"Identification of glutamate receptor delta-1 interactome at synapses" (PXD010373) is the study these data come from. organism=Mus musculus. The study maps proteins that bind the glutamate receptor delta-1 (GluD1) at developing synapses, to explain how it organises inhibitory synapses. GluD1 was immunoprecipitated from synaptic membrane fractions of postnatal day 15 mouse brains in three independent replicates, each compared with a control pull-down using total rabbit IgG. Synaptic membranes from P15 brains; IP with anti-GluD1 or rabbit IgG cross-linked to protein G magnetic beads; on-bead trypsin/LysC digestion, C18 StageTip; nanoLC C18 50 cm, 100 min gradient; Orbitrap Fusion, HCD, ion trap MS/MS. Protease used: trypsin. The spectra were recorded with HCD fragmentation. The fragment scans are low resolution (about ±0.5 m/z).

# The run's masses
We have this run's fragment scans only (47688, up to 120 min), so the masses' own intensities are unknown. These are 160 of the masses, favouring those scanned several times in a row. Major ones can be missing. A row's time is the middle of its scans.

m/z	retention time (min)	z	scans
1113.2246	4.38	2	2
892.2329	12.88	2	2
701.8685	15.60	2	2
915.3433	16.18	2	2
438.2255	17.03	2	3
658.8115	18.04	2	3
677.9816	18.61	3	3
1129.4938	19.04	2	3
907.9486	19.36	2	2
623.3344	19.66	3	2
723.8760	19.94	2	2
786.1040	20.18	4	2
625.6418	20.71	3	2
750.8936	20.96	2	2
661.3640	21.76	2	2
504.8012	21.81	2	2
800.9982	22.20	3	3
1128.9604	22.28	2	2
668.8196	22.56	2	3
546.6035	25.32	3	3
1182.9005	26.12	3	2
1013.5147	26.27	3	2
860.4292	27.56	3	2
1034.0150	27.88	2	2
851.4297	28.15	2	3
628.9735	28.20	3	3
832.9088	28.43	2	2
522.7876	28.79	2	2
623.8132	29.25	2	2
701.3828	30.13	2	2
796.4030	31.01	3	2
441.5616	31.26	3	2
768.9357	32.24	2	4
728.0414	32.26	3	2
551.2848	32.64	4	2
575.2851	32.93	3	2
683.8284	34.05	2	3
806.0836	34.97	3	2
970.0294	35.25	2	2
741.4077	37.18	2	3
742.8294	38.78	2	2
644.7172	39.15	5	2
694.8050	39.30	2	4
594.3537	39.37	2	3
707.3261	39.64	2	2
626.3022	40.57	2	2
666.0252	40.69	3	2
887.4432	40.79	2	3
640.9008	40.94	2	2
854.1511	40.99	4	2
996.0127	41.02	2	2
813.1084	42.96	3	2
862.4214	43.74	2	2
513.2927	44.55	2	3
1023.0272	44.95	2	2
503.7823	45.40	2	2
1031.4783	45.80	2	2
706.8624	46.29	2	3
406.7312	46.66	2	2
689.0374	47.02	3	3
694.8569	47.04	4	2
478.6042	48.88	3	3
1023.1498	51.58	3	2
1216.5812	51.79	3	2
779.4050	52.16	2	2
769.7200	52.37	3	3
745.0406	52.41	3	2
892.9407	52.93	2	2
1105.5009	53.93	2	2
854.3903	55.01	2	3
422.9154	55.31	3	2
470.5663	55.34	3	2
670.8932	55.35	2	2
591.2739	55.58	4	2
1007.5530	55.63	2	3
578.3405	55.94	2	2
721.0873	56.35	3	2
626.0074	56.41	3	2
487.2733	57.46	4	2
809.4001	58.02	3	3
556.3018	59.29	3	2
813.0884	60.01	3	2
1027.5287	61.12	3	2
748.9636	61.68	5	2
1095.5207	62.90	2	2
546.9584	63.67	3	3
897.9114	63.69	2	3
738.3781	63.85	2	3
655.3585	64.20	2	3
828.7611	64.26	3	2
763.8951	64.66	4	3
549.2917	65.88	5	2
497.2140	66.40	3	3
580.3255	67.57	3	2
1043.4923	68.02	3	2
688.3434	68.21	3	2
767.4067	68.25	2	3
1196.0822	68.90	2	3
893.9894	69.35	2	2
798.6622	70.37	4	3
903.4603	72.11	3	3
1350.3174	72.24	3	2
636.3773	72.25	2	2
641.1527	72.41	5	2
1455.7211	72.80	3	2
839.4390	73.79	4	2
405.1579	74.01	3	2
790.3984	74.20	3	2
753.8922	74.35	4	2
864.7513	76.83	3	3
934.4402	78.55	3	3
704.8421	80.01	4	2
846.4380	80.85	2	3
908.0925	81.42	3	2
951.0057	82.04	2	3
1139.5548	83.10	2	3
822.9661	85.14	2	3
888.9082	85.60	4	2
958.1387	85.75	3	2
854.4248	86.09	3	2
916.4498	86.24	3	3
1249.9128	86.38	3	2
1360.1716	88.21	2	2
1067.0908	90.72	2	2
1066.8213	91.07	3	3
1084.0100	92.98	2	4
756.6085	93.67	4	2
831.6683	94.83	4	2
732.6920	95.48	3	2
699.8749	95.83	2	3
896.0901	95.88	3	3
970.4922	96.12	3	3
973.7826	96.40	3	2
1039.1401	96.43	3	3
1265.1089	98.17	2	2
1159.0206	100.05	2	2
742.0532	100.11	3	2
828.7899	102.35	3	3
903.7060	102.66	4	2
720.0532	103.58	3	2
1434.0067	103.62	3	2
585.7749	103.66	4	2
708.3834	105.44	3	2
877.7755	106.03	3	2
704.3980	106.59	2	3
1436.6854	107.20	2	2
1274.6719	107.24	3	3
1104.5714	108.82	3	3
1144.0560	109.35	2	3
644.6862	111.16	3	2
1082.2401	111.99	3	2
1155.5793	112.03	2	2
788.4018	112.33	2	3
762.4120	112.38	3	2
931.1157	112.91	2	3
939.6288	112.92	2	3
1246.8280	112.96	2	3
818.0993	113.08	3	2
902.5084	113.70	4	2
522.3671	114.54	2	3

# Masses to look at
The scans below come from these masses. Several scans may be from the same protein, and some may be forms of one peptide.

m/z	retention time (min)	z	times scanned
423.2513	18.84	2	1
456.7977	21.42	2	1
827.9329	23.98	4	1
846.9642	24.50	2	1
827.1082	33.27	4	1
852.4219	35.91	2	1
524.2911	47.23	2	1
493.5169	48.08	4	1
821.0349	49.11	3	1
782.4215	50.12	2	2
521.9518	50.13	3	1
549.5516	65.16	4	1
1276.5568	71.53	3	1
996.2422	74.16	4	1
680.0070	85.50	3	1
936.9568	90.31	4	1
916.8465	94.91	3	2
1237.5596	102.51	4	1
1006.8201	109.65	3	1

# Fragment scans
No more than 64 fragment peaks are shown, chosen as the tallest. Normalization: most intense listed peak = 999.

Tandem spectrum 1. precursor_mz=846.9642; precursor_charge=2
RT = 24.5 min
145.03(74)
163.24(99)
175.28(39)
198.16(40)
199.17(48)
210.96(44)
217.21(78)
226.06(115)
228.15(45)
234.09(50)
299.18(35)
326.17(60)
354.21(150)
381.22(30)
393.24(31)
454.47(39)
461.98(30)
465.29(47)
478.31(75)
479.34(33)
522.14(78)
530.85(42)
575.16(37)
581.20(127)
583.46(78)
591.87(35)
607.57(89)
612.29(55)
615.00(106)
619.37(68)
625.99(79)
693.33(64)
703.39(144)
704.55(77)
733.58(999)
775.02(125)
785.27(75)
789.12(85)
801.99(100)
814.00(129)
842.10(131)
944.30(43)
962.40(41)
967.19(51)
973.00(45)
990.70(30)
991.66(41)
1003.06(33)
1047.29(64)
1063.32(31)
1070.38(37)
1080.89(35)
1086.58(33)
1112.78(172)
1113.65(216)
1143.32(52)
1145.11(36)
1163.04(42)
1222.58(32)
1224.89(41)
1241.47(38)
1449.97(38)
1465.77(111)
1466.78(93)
Match: VQPQQPLAQPQPPHK
Assignment confidence: very likely
From: Rap guanine nucleotide exchange factor 2 (Rapgef2, Q8CHG7)
Ions assigned:
| m/z | ion |
|---|---|
| 228.15 | b2 |
| 381.22 | y3 |
| 478.31 | y4 |
| 581.20 | b5 |
| 703.39 | y6 |
| 704.55 | y6 isotope |
| 733.58 | y13^2+ |
| 1112.78 | y10 |
| 1465.77 | y13 |
| 1466.78 | y13 isotope |

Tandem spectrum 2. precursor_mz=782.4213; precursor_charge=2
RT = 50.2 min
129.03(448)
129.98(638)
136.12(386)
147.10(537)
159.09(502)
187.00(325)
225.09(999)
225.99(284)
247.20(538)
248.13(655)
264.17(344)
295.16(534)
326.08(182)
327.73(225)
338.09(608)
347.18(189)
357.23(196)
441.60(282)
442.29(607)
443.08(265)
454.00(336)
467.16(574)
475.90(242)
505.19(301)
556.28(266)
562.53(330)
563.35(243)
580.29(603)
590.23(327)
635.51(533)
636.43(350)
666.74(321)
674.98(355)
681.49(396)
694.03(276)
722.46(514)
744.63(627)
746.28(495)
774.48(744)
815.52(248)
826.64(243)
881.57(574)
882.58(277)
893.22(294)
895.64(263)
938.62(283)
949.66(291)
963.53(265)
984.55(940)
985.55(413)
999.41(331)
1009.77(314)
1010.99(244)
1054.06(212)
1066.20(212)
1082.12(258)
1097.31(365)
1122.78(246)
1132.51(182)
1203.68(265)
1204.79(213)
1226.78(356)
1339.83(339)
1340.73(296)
Match: MYFIQHGVAGVITK
Assignment confidence: near certain
From: Potassium/sodium hyperpolarization-activated cyclic nucleotide-gated channel 1 (Hcn1, O88704)
Ions assigned:
| m/z | ion |
|---|---|
| 136.12 | Imm-Y |
| 147.10 | y1 |
| 248.13 | y2 |
| 295.16 | b2 |
| 441.60 | y9^2+ |
| 442.29 | b3 |
| 635.51 | y12^2+ |
| 744.63 | y8 |
| 881.57 | y9 |
| 882.58 | y9 isotope |
| 1009.77 | y10 |
| 1122.78 | y11 |
| 1203.68 | b11 |
| 1204.79 | b11 isotope |

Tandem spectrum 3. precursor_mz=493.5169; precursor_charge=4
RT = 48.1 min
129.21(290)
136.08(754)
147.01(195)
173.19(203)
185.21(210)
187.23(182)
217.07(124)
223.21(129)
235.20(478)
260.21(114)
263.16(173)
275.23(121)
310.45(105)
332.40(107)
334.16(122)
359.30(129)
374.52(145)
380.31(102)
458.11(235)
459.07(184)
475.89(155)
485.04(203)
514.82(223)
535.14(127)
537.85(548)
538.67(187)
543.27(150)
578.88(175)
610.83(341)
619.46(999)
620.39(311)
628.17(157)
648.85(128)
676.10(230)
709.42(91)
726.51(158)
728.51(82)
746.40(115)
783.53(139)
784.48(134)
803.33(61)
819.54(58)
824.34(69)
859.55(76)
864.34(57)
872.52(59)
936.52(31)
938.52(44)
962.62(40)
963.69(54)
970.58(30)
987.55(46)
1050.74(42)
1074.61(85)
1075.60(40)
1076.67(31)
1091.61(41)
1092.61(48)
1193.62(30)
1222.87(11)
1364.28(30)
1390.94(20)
Match: YVAADTLYSQIKEDVKK
Assignment confidence: near certain
From: Dystonin (Dst, Q91ZU6)
Ions assigned:
| m/z | ion |
|---|---|
| 129.21 | y1-H2O |
| 136.08 | Imm-Y |
| 147.01 | y1 |
| 235.20 | a2 |
| 263.16 | b2 |
| 275.23 | y2 |
| 334.16 | b3 |
| 374.52 | y3 |
| 537.85 | y9^2+ |
| 610.83 | y10-H2O^2+ or y10-NH3^2+ |
| 619.46 | y10^2+ |
| 676.10 | y11^2+ |
| 726.51 | y12^2+ |
| 728.51 | y6-H2O |
| 746.40 | y6 |
| 819.54 | y14^2+ |
| 859.55 | y7 |
| 970.58 | y8-NH3 |
| 987.55 | y8 |
| 1074.61 | y9 |
| 1075.60 | y9 isotope |

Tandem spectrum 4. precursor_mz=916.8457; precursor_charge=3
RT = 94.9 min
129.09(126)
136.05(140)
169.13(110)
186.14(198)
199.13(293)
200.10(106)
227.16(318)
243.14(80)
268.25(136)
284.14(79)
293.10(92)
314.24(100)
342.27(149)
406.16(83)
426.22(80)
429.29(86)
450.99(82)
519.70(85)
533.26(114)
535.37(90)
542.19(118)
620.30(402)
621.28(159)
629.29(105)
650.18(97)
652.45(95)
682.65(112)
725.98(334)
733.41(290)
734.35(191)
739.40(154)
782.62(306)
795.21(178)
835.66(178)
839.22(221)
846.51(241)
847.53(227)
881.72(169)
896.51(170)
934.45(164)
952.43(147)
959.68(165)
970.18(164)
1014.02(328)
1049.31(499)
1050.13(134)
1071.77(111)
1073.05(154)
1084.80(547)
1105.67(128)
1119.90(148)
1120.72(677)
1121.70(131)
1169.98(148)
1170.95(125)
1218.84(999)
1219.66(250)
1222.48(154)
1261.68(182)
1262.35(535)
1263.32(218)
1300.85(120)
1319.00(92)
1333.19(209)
Match: LLSPVAAASAARQDPVELLLLSTQER
Assignment confidence: near certain
From: Diacylglycerol lipase-alpha (Dagla, Q6WQJ1)
Ions assigned:
| m/z | ion |
|---|---|
| 199.13 | a2 |
| 227.16 | b2 |
| 314.24 | b3 |
| 533.26 | y4 |
| 620.30 | y5 |
| 621.28 | y5 isotope |
| 652.45 | b7 |
| 733.41 | y6 |
| 839.22 | b17^2+ |
| 846.51 | y7 |
| 934.45 | y16^2+ |
| 952.43 | b11 or b19^2+ |
| 959.68 | y8 |
| 970.18 | y17^2+ |
| 1014.02 | y18^2+ |
| 1049.31 | y19^2+ |
| 1084.80 | y20^2+ |
| 1169.98 | y22^2+ |
| 1261.68 | y24^2+ |
| 1300.85 | y11 |

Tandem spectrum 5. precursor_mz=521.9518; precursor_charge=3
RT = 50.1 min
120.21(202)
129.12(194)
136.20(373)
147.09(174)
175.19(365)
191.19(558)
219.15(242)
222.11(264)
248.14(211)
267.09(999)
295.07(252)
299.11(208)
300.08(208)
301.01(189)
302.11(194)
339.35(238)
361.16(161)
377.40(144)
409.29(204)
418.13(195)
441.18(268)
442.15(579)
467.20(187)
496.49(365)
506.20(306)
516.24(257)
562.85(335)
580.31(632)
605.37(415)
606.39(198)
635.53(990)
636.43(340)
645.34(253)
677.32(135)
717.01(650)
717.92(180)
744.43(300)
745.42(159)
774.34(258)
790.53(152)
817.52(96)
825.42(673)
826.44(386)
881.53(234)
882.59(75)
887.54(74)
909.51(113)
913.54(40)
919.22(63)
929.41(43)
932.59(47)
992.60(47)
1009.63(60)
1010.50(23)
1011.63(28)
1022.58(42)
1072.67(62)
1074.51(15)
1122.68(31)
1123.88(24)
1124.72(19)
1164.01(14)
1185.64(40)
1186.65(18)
The same neutral mass as scan 2, at another charge and at about the same time. The peaks in common include that scan's y1, y2, y8, y9, y9^2+, y10, y11 and y12^2+.
Match: MYFIQHGVAGVITK
Assignment confidence: near certain
From: Potassium/sodium hyperpolarization-activated cyclic nucleotide-gated channel 1 (Hcn1, O88704)
Ions assigned:
| m/z | ion |
|---|---|
| 120.21 | Imm-F |
| 129.12 | y1-H2O |
| 136.20 | Imm-Y |
| 147.09 | y1 |
| 248.14 | y2 |
| 267.09 | a2 |
| 295.07 | b2 |
| 361.16 | y3 |
| 441.18 | y9^2+ |
| 442.15 | b3 |
| 516.24 | prec-H2O^3+ |
| 635.53 | y12^2+ |
| 717.01 | y13^2+ |
| 744.43 | y8 |
| 745.42 | y8 isotope |
| 881.53 | y9 |
| 882.59 | y9 isotope |
| 992.60 | y10-NH3 |
| 1009.63 | y10 |
| 1010.50 | y10 isotope |
| 1122.68 | y11 |
| 1123.88 | y11 isotope |
| 1185.64 | b11-H2O |
| 1186.65 | b11-H2O isotope |

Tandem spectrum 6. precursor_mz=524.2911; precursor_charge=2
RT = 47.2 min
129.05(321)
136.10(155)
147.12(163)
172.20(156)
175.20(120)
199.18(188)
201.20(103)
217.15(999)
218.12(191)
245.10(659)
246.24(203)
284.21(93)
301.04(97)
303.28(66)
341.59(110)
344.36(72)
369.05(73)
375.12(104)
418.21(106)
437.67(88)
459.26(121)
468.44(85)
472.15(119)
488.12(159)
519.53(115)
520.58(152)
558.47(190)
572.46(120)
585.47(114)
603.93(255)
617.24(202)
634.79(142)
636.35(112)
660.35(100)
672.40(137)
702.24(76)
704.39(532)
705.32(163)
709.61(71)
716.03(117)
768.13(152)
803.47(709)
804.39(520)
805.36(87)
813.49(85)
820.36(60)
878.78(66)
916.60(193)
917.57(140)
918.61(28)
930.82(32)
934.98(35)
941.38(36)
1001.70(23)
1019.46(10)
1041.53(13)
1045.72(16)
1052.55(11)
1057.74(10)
Match: MLVSEIEVK
Assignment confidence: near certain
From: Dystonin (Dst, Q91ZU6)
Ions assigned:
| m/z | ion |
|---|---|
| 129.05 | y1-H2O |
| 147.12 | y1 |
| 217.15 | a2 |
| 245.10 | b2 |
| 375.12 | y3 |
| 617.24 | y5 |
| 704.39 | y6 |
| 705.32 | y6 isotope |
| 803.47 | y7 |
| 916.60 | y8 |
| 917.57 | y8 isotope |

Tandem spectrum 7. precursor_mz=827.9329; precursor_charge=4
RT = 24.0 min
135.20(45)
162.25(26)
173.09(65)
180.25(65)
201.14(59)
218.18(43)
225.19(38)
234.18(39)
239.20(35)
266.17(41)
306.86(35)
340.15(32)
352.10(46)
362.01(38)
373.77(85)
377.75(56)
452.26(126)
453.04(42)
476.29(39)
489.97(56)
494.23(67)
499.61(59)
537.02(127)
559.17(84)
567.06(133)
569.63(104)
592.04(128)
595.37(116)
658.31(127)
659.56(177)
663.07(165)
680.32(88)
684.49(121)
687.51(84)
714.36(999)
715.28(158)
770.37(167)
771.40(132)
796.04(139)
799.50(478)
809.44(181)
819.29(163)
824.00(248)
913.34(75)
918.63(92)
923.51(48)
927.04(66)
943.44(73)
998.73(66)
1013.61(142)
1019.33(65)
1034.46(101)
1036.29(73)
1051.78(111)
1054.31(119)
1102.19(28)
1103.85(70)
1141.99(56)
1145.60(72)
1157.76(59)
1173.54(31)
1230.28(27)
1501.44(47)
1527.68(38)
Match: unidentified

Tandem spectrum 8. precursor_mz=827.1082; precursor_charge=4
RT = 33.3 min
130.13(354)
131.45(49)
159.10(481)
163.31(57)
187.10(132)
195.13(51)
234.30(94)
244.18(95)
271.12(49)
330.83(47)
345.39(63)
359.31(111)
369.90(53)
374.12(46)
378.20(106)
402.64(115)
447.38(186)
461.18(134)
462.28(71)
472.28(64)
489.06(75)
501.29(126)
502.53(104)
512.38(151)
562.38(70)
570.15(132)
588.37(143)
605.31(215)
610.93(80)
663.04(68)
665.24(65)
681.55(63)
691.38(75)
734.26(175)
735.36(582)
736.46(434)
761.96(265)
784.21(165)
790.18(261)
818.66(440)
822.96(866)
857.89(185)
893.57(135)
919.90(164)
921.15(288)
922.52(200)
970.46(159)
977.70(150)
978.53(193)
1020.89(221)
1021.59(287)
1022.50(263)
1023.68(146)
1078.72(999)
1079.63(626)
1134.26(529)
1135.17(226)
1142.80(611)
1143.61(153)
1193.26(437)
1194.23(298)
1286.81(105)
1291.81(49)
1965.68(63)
Match: RSTGVSFWTQDSDENEQERQSDTEDGSSK
Assignment confidence: near certain
From: Protein phosphatase 1 regulatory subunit 12A (Ppp1r12a, Q9DBR7)
Ions assigned:
| m/z | ion |
|---|---|
| 130.13 | y1-NH3 |
| 159.10 | Imm-W |
| 234.30 | y2 |
| 244.18 | b2 |
| 345.39 | b3 |
| 359.31 | b7-H2O^2+ |
| 374.12 | a4 |
| 378.20 | y4 |
| 461.18 | b8^2+ |
| 501.29 | b5 |
| 570.15 | b6-H2O |
| 588.37 | b6 |
| 605.31 | y11^2+ or y6-NH3 |
| 734.26 | b13^2+ or y13^2+ |
| 735.36 | b7 |
| 761.96 | y20^3+ |
| 822.96 | prec-H2O^4+ |
| 857.89 | y22^3+ |
| 893.57 | a8 |
| 919.90 | y16^2+ |
| 977.70 | y17^2+ |
| 1020.89 | y18^2+ |
| 1078.72 | y19^2+ |
| 1142.80 | y20^2+ |
| 1193.26 | y21^2+ |

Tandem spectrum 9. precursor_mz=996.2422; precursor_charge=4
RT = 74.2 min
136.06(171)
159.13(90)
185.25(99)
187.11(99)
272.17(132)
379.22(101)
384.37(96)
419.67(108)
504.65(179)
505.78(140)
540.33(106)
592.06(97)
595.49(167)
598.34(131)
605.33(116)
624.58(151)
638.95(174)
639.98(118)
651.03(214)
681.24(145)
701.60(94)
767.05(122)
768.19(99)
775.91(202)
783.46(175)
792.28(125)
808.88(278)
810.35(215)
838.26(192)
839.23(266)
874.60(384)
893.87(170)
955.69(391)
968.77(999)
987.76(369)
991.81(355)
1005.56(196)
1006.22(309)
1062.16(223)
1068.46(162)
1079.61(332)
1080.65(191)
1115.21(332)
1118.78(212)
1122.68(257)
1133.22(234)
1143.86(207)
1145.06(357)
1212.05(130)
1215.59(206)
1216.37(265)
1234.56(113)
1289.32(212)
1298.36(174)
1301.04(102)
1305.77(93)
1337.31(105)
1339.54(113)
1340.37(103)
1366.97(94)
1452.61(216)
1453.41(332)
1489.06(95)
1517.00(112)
Match: LHGAPQYALGAPGATFSGYLVYADADADAPARGPAAPEPR
Assignment confidence: near certain
From: Complement C1q tumor necrosis factor-related protein 4 (C1qtnf4, Q8R066)
Ions assigned:
| m/z | ion |
|---|---|
| 136.06 | Imm-Y |
| 272.17 | y2 |
| 379.22 | b4 |
| 384.37 | b7^2+ |
| 419.67 | b8^2+ |
| 540.33 | b11^2+ |
| 595.49 | y12^2+ |
| 838.26 | b8 |
| 874.60 | y18^2+ |
| 968.77 | y29^3+ |
| 991.81 | prec-H2O^4+ |
| 1005.56 | y20^2+ |
| 1062.16 | y21^2+ |
| 1079.61 | b11 |
| 1080.65 | b11 isotope |
| 1115.21 | b34^3+ |
| 1143.86 | y22^2+ |
| 1145.06 | b23-H2O^2+ or b23-NH3^2+ |
| 1215.59 | y24^2+ or b13-H2O |
| 1289.32 | y25^2+ |
| 1339.54 | y26^2+ or b27^2+ |
| 1452.61 | y29^2+ |
| 1517.00 | b31^2+ |

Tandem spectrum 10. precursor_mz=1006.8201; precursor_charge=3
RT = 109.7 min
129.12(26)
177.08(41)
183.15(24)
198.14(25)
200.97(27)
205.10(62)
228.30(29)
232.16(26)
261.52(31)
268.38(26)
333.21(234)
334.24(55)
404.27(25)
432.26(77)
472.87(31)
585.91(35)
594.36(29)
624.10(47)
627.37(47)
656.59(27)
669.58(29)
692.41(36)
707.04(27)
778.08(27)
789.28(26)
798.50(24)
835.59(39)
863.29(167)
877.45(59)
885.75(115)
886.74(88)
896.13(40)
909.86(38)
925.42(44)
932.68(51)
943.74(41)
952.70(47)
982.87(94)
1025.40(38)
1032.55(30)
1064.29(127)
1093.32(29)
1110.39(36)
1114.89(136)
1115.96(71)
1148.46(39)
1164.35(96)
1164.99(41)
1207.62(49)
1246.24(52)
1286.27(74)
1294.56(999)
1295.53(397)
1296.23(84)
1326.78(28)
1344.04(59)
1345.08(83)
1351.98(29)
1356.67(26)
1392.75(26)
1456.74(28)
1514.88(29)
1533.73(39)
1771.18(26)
Match: GFQVPYVTYDEDYQQLIEDIVRDGR
Assignment confidence: very likely
From: Signal peptide, CUB and EGF-like domain-containing protein 1 (Scube1, Q6NZL8)
Ions assigned:
| m/z | ion |
|---|---|
| 177.08 | a2 |
| 205.10 | b2 |
| 232.16 | y2 |
| 333.21 | b3 |
| 404.27 | a4 |
| 432.26 | b4 |
| 692.41 | b6 |
| 789.28 | b13^2+ |
| 863.29 | y21^3+ |
| 982.87 | y16^2+ |
| 1064.29 | y17^2+ |
| 1114.89 | y18^2+ |
| 1164.35 | y19^2+ |
| 1294.56 | y21^2+ |

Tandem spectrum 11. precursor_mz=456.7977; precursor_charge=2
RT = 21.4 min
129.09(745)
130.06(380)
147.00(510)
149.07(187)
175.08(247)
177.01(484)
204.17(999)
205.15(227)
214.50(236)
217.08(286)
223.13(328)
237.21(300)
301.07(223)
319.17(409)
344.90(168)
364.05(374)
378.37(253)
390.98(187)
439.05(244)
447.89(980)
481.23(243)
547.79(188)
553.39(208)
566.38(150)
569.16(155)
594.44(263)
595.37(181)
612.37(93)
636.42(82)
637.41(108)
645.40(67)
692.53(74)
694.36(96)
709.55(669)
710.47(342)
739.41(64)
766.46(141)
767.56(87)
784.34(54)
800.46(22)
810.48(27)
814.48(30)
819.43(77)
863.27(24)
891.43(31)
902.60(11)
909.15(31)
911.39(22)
Match: KLKPGLEK
Assignment confidence: toss-up
Ions assigned:
| m/z | ion |
|---|---|
| 129.09 | y1-H2O |
| 147.00 | y1 |
| 319.17 | b6^2+ |
| 447.89 | prec-H2O^2+ |
| 637.41 | b6 |
| 766.46 | b7 |
| 767.56 | b7 isotope |
| 784.34 | y7 |

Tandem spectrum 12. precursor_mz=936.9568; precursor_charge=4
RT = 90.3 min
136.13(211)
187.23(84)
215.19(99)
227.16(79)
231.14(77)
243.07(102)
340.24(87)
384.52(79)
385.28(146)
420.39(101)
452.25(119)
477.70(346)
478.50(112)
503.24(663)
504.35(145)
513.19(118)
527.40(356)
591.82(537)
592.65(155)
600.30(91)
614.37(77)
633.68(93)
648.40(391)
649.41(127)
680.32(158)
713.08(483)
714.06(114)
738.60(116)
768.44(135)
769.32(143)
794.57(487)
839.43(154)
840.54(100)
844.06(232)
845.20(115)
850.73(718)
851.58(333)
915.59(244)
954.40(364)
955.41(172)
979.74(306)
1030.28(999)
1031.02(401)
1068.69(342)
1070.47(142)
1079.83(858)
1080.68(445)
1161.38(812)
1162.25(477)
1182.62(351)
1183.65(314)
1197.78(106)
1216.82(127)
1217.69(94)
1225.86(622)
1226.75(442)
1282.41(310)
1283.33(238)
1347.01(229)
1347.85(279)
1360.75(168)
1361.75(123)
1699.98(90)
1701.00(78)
Match: SRGSDPPAADVEIEYVTEEPEIYEPNFIFFKR
Assignment confidence: near certain
From: Splicing factor 3B subunit 2 (Sf3b2, Q3UJB0)
Ions assigned:
| m/z | ion |
|---|---|
| 136.13 | Imm-Y |
| 227.16 | b2-NH3 |
| 384.52 | b8^2+ |
| 420.39 | b9^2+ |
| 477.70 | b10^2+ |
| 503.24 | b5 |
| 504.35 | b5 isotope |
| 527.40 | b11^2+ |
| 591.82 | b12^2+ |
| 600.30 | b6 |
| 648.40 | b13^2+ |
| 680.32 | b7-NH3 |
| 713.08 | b14^2+ |
| 768.44 | b8 |
| 794.57 | b15^2+ |
| 839.43 | b9 |
| 840.54 | b9 isotope |
| 844.06 | b16^2+ |
| 850.73 | y13^2+ |
| 954.40 | b10 |
| 955.41 | b10 isotope |
| 979.74 | y15^2+ |
| 1030.28 | y16^2+ |
| 1068.69 | y8 |
| 1079.83 | y17^2+ |
| 1161.38 | y18^2+ |
| 1182.62 | b12 |
| 1183.65 | b12 isotope |
| 1197.78 | y9 |
| 1216.82 | y19-H2O^2+ |
| 1225.86 | y19^2+ |
| 1282.41 | y20^2+ |
| 1347.01 | y21^2+ |
| 1360.75 | y10 |
| 1361.75 | y10 isotope |
| 1699.98 | y13 |
| 1701.00 | y13 isotope |

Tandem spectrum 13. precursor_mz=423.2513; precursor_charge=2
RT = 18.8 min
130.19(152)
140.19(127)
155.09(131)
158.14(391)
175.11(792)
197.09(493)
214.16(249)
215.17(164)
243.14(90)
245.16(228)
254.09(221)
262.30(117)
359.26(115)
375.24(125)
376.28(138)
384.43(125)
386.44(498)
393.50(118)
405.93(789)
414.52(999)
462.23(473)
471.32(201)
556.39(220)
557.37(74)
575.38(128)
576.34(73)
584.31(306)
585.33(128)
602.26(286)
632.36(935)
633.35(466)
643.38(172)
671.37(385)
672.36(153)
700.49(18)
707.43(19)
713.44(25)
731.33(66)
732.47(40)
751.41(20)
Match: GRGLSLSR
Assignment confidence: near certain
From: Isoform 4 of Myelin basic protein (Mbp, P04370-4) (or a close relative)
Ions assigned:
| m/z | ion |
|---|---|
| 175.11 | y1 |
| 197.09 | b2-NH3 |
| 214.16 | b2 |
| 243.14 | a3 |
| 245.16 | y2-NH3 |
| 254.09 | b3-NH3 |
| 375.24 | y3 |
| 414.52 | prec-H2O^2+ |
| 462.23 | y4 |
| 471.32 | b5 |
| 556.39 | a6 |
| 575.38 | y5 |
| 584.31 | b6 |
| 585.33 | b6 isotope |
| 632.36 | y6 |
| 633.35 | y6 isotope |
| 643.38 | a7 |
| 671.37 | b7 |
| 672.36 | b7 isotope |

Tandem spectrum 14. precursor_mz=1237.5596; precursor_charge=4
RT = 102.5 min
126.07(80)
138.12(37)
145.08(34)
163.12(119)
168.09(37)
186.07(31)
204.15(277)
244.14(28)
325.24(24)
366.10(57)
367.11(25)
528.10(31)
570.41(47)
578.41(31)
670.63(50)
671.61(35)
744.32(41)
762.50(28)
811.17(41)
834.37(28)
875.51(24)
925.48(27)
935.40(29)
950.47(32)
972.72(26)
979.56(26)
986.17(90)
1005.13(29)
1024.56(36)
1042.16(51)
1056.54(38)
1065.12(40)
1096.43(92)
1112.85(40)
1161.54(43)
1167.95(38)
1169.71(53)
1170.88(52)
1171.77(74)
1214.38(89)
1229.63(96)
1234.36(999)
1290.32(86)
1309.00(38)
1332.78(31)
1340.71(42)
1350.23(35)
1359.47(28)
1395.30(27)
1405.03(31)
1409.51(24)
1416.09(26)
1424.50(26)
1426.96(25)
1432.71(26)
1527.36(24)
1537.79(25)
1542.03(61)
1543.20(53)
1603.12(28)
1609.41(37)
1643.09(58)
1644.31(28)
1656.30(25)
Match: unknown

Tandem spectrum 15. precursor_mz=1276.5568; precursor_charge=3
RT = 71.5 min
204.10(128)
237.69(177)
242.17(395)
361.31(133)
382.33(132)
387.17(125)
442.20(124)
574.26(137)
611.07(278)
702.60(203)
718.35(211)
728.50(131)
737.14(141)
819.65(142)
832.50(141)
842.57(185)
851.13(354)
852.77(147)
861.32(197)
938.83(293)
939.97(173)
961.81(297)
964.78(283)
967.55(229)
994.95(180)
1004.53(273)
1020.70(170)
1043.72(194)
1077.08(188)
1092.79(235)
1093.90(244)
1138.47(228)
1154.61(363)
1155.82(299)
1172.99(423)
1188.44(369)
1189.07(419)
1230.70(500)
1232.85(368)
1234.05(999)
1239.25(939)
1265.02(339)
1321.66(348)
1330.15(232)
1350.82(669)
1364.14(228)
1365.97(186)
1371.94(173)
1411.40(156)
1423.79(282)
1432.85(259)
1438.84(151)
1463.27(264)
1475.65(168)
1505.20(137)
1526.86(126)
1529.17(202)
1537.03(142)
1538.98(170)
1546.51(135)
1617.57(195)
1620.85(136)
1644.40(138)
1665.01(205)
Match: LQEAANYSSPQSYDSDSNSNSHHDDILDSSLESTL picked at isotope +1
Assignment confidence: toss-up
From: Neuron navigator 2 (Nav2, V9GXT3), if the peptide is right
Ions assigned:
| m/z | ion |
|---|---|
| 242.17 | b2 |
| 442.20 | b4 |
| 718.35 | y7-H2O |
| 851.13 | y23^3+ or y8 |
| 1093.90 | y20^2+ |
| 1232.85 | b34^3+ |
| 1475.65 | y27^2+ |
| 1546.51 | b28^2+ |

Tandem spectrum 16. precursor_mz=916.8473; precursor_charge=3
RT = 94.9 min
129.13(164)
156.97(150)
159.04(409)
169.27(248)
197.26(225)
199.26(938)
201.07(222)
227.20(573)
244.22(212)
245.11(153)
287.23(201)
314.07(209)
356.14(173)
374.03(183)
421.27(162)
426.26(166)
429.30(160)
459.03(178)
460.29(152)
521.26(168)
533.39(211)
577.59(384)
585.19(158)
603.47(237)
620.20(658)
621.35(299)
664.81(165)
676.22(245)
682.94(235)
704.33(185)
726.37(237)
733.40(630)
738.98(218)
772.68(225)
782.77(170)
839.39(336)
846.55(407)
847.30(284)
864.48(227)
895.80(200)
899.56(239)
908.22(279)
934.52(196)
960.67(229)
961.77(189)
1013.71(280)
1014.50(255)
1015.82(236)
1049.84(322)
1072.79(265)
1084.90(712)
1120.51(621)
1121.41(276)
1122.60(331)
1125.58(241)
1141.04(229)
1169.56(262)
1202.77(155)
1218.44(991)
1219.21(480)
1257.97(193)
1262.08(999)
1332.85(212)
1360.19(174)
The same precursor as scan 4 and at about the same time. Shared peaks include scan 4's y4, y5, y6, y7, y18^2+, y20^2+, y22^2+ and y24^2+.
Match: LLSPVAAASAARQDPVELLLLSTQER
Assignment confidence: near certain
From: Diacylglycerol lipase-alpha (Dagla, Q6WQJ1)
Ions assigned:
| m/z | ion |
|---|---|
| 199.26 | a2 |
| 227.20 | b2 |
| 287.23 | y2-NH3 |
| 314.07 | b3 |
| 533.39 | y4 |
| 620.20 | y5 |
| 621.35 | y5 isotope |
| 676.22 | y18^3+ or b14^2+ |
| 733.40 | y6 |
| 839.39 | b17^2+ |
| 846.55 | y7 |
| 895.80 | b18^2+ |
| 934.52 | y16^2+ or b11-H2O |
| 1013.71 | y18^2+ |
| 1072.79 | y9 |
| 1084.90 | y20^2+ |
| 1120.51 | y21^2+ |
| 1169.56 | y22^2+ |
| 1218.44 | y23^2+ |
| 1262.08 | y24^2+ |

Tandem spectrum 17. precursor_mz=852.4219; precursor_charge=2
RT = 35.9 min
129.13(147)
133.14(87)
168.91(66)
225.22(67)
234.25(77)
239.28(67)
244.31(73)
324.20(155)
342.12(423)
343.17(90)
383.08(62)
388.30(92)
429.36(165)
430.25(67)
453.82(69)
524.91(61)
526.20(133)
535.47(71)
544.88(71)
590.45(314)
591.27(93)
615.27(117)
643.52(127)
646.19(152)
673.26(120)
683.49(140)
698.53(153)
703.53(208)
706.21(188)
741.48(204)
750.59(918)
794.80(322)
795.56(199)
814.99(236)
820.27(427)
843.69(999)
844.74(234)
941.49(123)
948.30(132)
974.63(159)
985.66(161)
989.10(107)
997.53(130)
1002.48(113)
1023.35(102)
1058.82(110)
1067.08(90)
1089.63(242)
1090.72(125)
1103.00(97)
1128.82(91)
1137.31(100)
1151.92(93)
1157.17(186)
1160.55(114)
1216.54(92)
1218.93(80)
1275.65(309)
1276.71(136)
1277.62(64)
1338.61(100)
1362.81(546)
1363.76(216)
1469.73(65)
Match: GFHSGEDSALITTAAAR
Assignment confidence: near certain
From: Dystonin (Dst, Q91ZU6)
Ions assigned:
| m/z | ion |
|---|---|
| 324.20 | b3-H2O |
| 342.12 | b3 |
| 388.30 | y4 |
| 429.36 | b4 |
| 430.25 | b4 isotope |
| 590.45 | y6 |
| 591.27 | y6 isotope |
| 615.27 | b6 |
| 703.53 | y7 |
| 741.48 | y15-H2O^2+ |
| 750.59 | y15^2+ |
| 814.99 | y16-H2O^2+ |
| 843.69 | prec-H2O^2+ |
| 974.63 | y10 |
| 1089.63 | y11 |
| 1090.72 | y11 isotope |
| 1275.65 | y13 |
| 1276.71 | y13 isotope |
| 1362.81 | y14 |
| 1363.76 | y14 isotope |

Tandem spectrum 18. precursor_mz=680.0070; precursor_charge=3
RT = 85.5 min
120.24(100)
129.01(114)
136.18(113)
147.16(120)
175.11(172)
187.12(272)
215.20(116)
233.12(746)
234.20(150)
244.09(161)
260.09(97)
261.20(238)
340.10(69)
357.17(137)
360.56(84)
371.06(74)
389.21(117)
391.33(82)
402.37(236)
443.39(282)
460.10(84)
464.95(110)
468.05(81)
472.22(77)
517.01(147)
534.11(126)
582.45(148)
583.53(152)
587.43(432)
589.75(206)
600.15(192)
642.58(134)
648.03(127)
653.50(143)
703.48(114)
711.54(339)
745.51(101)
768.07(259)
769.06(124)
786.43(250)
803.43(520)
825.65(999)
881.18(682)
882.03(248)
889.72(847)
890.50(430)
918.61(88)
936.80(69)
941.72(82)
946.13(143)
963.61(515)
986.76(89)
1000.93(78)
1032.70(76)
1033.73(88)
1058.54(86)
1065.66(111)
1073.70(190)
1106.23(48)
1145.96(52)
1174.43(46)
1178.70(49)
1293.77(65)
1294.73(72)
Match: LFQDLQDLFDPSRNMAK
Assignment confidence: near certain
From: Rap guanine nucleotide exchange factor 2 (Rapgef2, Q8CHG7)
Ions assigned:
| m/z | ion |
|---|---|
| 120.24 | Imm-F |
| 129.01 | y1-H2O |
| 147.16 | y1 |
| 175.11 | y3^2+ |
| 233.12 | a2 |
| 261.20 | b2 |
| 371.06 | b3-H2O |
| 389.21 | b3 |
| 402.37 | y7^2+ |
| 460.10 | y8^2+ |
| 589.75 | y10^2+ |
| 642.58 | y16^3+ |
| 711.54 | y12^2+ |
| 745.51 | b6 |
| 768.07 | y13^2+ |
| 786.43 | y7-NH3 |
| 803.43 | y7 |
| 825.65 | y14^2+ |
| 889.72 | y15^2+ |
| 918.61 | y8 |
| 1065.66 | y9 |
| 1178.70 | y10 |
| 1293.77 | y11 |

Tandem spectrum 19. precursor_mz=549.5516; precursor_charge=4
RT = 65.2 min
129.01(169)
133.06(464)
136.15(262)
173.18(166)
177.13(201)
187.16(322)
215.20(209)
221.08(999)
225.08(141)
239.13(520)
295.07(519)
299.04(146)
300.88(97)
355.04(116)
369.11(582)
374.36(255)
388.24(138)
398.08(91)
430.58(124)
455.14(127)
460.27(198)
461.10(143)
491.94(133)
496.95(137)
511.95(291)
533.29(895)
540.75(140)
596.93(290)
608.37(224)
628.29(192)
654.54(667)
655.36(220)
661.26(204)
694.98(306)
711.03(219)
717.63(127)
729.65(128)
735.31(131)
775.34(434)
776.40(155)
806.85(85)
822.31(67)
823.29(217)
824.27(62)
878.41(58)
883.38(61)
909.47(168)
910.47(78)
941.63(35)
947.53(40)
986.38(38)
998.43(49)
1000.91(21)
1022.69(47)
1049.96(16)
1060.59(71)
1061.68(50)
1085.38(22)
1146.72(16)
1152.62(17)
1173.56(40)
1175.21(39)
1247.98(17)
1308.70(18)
Match: ITRQEFIDGILSSKFPTSR
Assignment confidence: near certain
From: Dystonin (Dst, Q91ZU6)
Ions assigned:
| m/z | ion |
|---|---|
| 187.16 | a2 |
| 215.20 | b2 |
| 388.24 | b6^2+ |
| 455.14 | y8^2+ |
| 460.27 | y4 |
| 511.95 | y9^2+ |
| 596.93 | y11^2+ |
| 628.29 | b5 |
| 654.54 | y12^2+ |
| 661.26 | y17^3+ |
| 694.98 | y18^3+ |
| 711.03 | y13^2+ |
| 735.31 | y6 |
| 775.34 | b6 |
| 776.40 | b6 isotope |
| 822.31 | y7 |
| 909.47 | y8 |
| 910.47 | y8 isotope |
| 1022.69 | y9 |
| 1060.59 | b9 |
| 1061.68 | b9 isotope |
| 1173.56 | b10 |

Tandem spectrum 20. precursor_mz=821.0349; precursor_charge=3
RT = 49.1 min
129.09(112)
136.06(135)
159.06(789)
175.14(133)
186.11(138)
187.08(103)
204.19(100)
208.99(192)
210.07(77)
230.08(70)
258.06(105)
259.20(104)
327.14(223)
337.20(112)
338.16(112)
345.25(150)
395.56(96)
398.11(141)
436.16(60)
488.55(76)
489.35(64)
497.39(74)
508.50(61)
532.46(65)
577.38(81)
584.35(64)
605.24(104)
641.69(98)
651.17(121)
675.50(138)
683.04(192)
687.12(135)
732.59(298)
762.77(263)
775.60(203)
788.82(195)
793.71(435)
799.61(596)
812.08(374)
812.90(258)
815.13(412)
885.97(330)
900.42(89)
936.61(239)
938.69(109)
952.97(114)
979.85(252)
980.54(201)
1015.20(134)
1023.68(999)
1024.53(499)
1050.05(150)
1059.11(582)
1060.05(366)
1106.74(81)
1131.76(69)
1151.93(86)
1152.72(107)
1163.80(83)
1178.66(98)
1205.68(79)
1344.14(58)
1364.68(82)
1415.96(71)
Match: ASWASSTGYWGEDSEGDTGTIKR
Assignment confidence: near certain
From: Rap guanine nucleotide exchange factor 2 (Rapgef2, Q8CHG7)
Ions assigned:
| m/z | ion |
|---|---|
| 136.06 | Imm-Y |
| 175.14 | y1 |
| 208.99 | y3^2+ or b4^2+ |
| 327.14 | b3-H2O |
| 338.16 | y6^2+ |
| 345.25 | b3 |
| 532.46 | y10^2+ |
| 675.50 | y6 |
| 683.04 | y13^2+ or y19^3+ |
| 815.13 | prec-H2O^3+ |
| 885.97 | y16^2+ |
| 936.61 | y17^2+ |
| 979.85 | y18^2+ |
| 1023.68 | y19^2+ or b20^2+ |
| 1050.05 | y20-H2O^2+ |
| 1059.11 | y20^2+ |
| 1151.93 | y21^2+ |
| 1178.66 | y11 |
| 1364.68 | y13 |

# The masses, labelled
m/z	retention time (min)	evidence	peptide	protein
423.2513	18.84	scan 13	GRGLSLSR	Mbp (or a close relative)
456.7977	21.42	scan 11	KLKPGLEK (uncertain)	-
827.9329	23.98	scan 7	unknown	-
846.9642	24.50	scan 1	VQPQQPLAQPQPPHK	Rapgef2
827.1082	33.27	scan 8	RSTGVSFWTQDSDENEQERQSDTEDGSSK	Ppp1r12a
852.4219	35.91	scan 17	GFHSGEDSALITTAAAR	Dst
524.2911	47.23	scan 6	MLVSEIEVK	Dst
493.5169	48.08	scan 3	YVAADTLYSQIKEDVKK	Dst
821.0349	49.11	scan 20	ASWASSTGYWGEDSEGDTGTIKR	Rapgef2
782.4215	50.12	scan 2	MYFIQHGVAGVITK	Hcn1
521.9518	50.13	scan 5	MYFIQHGVAGVITK	Hcn1
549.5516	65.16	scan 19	ITRQEFIDGILSSKFPTSR	Dst
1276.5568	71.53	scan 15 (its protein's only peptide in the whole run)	LQEAANYSSPQSYDSDSNSNSHHDDILDSSLESTL picked at isotope +1 (uncertain)	Nav2, if the peptide is right (rests on one peptide)
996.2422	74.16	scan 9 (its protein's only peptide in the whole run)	LHGAPQYALGAPGATFSGYLVYADADADAPARGPAAPEPR	C1qtnf4 (rests on one peptide)
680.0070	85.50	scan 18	LFQDLQDLFDPSRNMAK	Rapgef2
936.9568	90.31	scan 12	SRGSDPPAADVEIEYVTEEPEIYEPNFIFFKR	Sf3b2
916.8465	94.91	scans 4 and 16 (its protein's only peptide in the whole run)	LLSPVAAASAARQDPVELLLLSTQER	Dagla (rests on one peptide)
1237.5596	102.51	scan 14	unknown	-
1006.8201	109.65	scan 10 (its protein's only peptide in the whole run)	GFQVPYVTYDEDYQQLIEDIVRDGR	Scube1 (rests on one peptide)

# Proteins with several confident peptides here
- Scans 1, 18 and 20: 3 peptides of Rap guanine nucleotide exchange factor 2 (Rapgef2, Q8CHG7). These scans cover residues 836-852, 1034-1048 and 1323-1345 of its 1496 residues.
- Scans 3, 6, 17 and 19: 4 peptides of Dystonin (Dst, Q91ZU6). These scans cover residues 1335-1343, 5841-5857, 7039-7057 and 7284-7300 of its 7393 residues.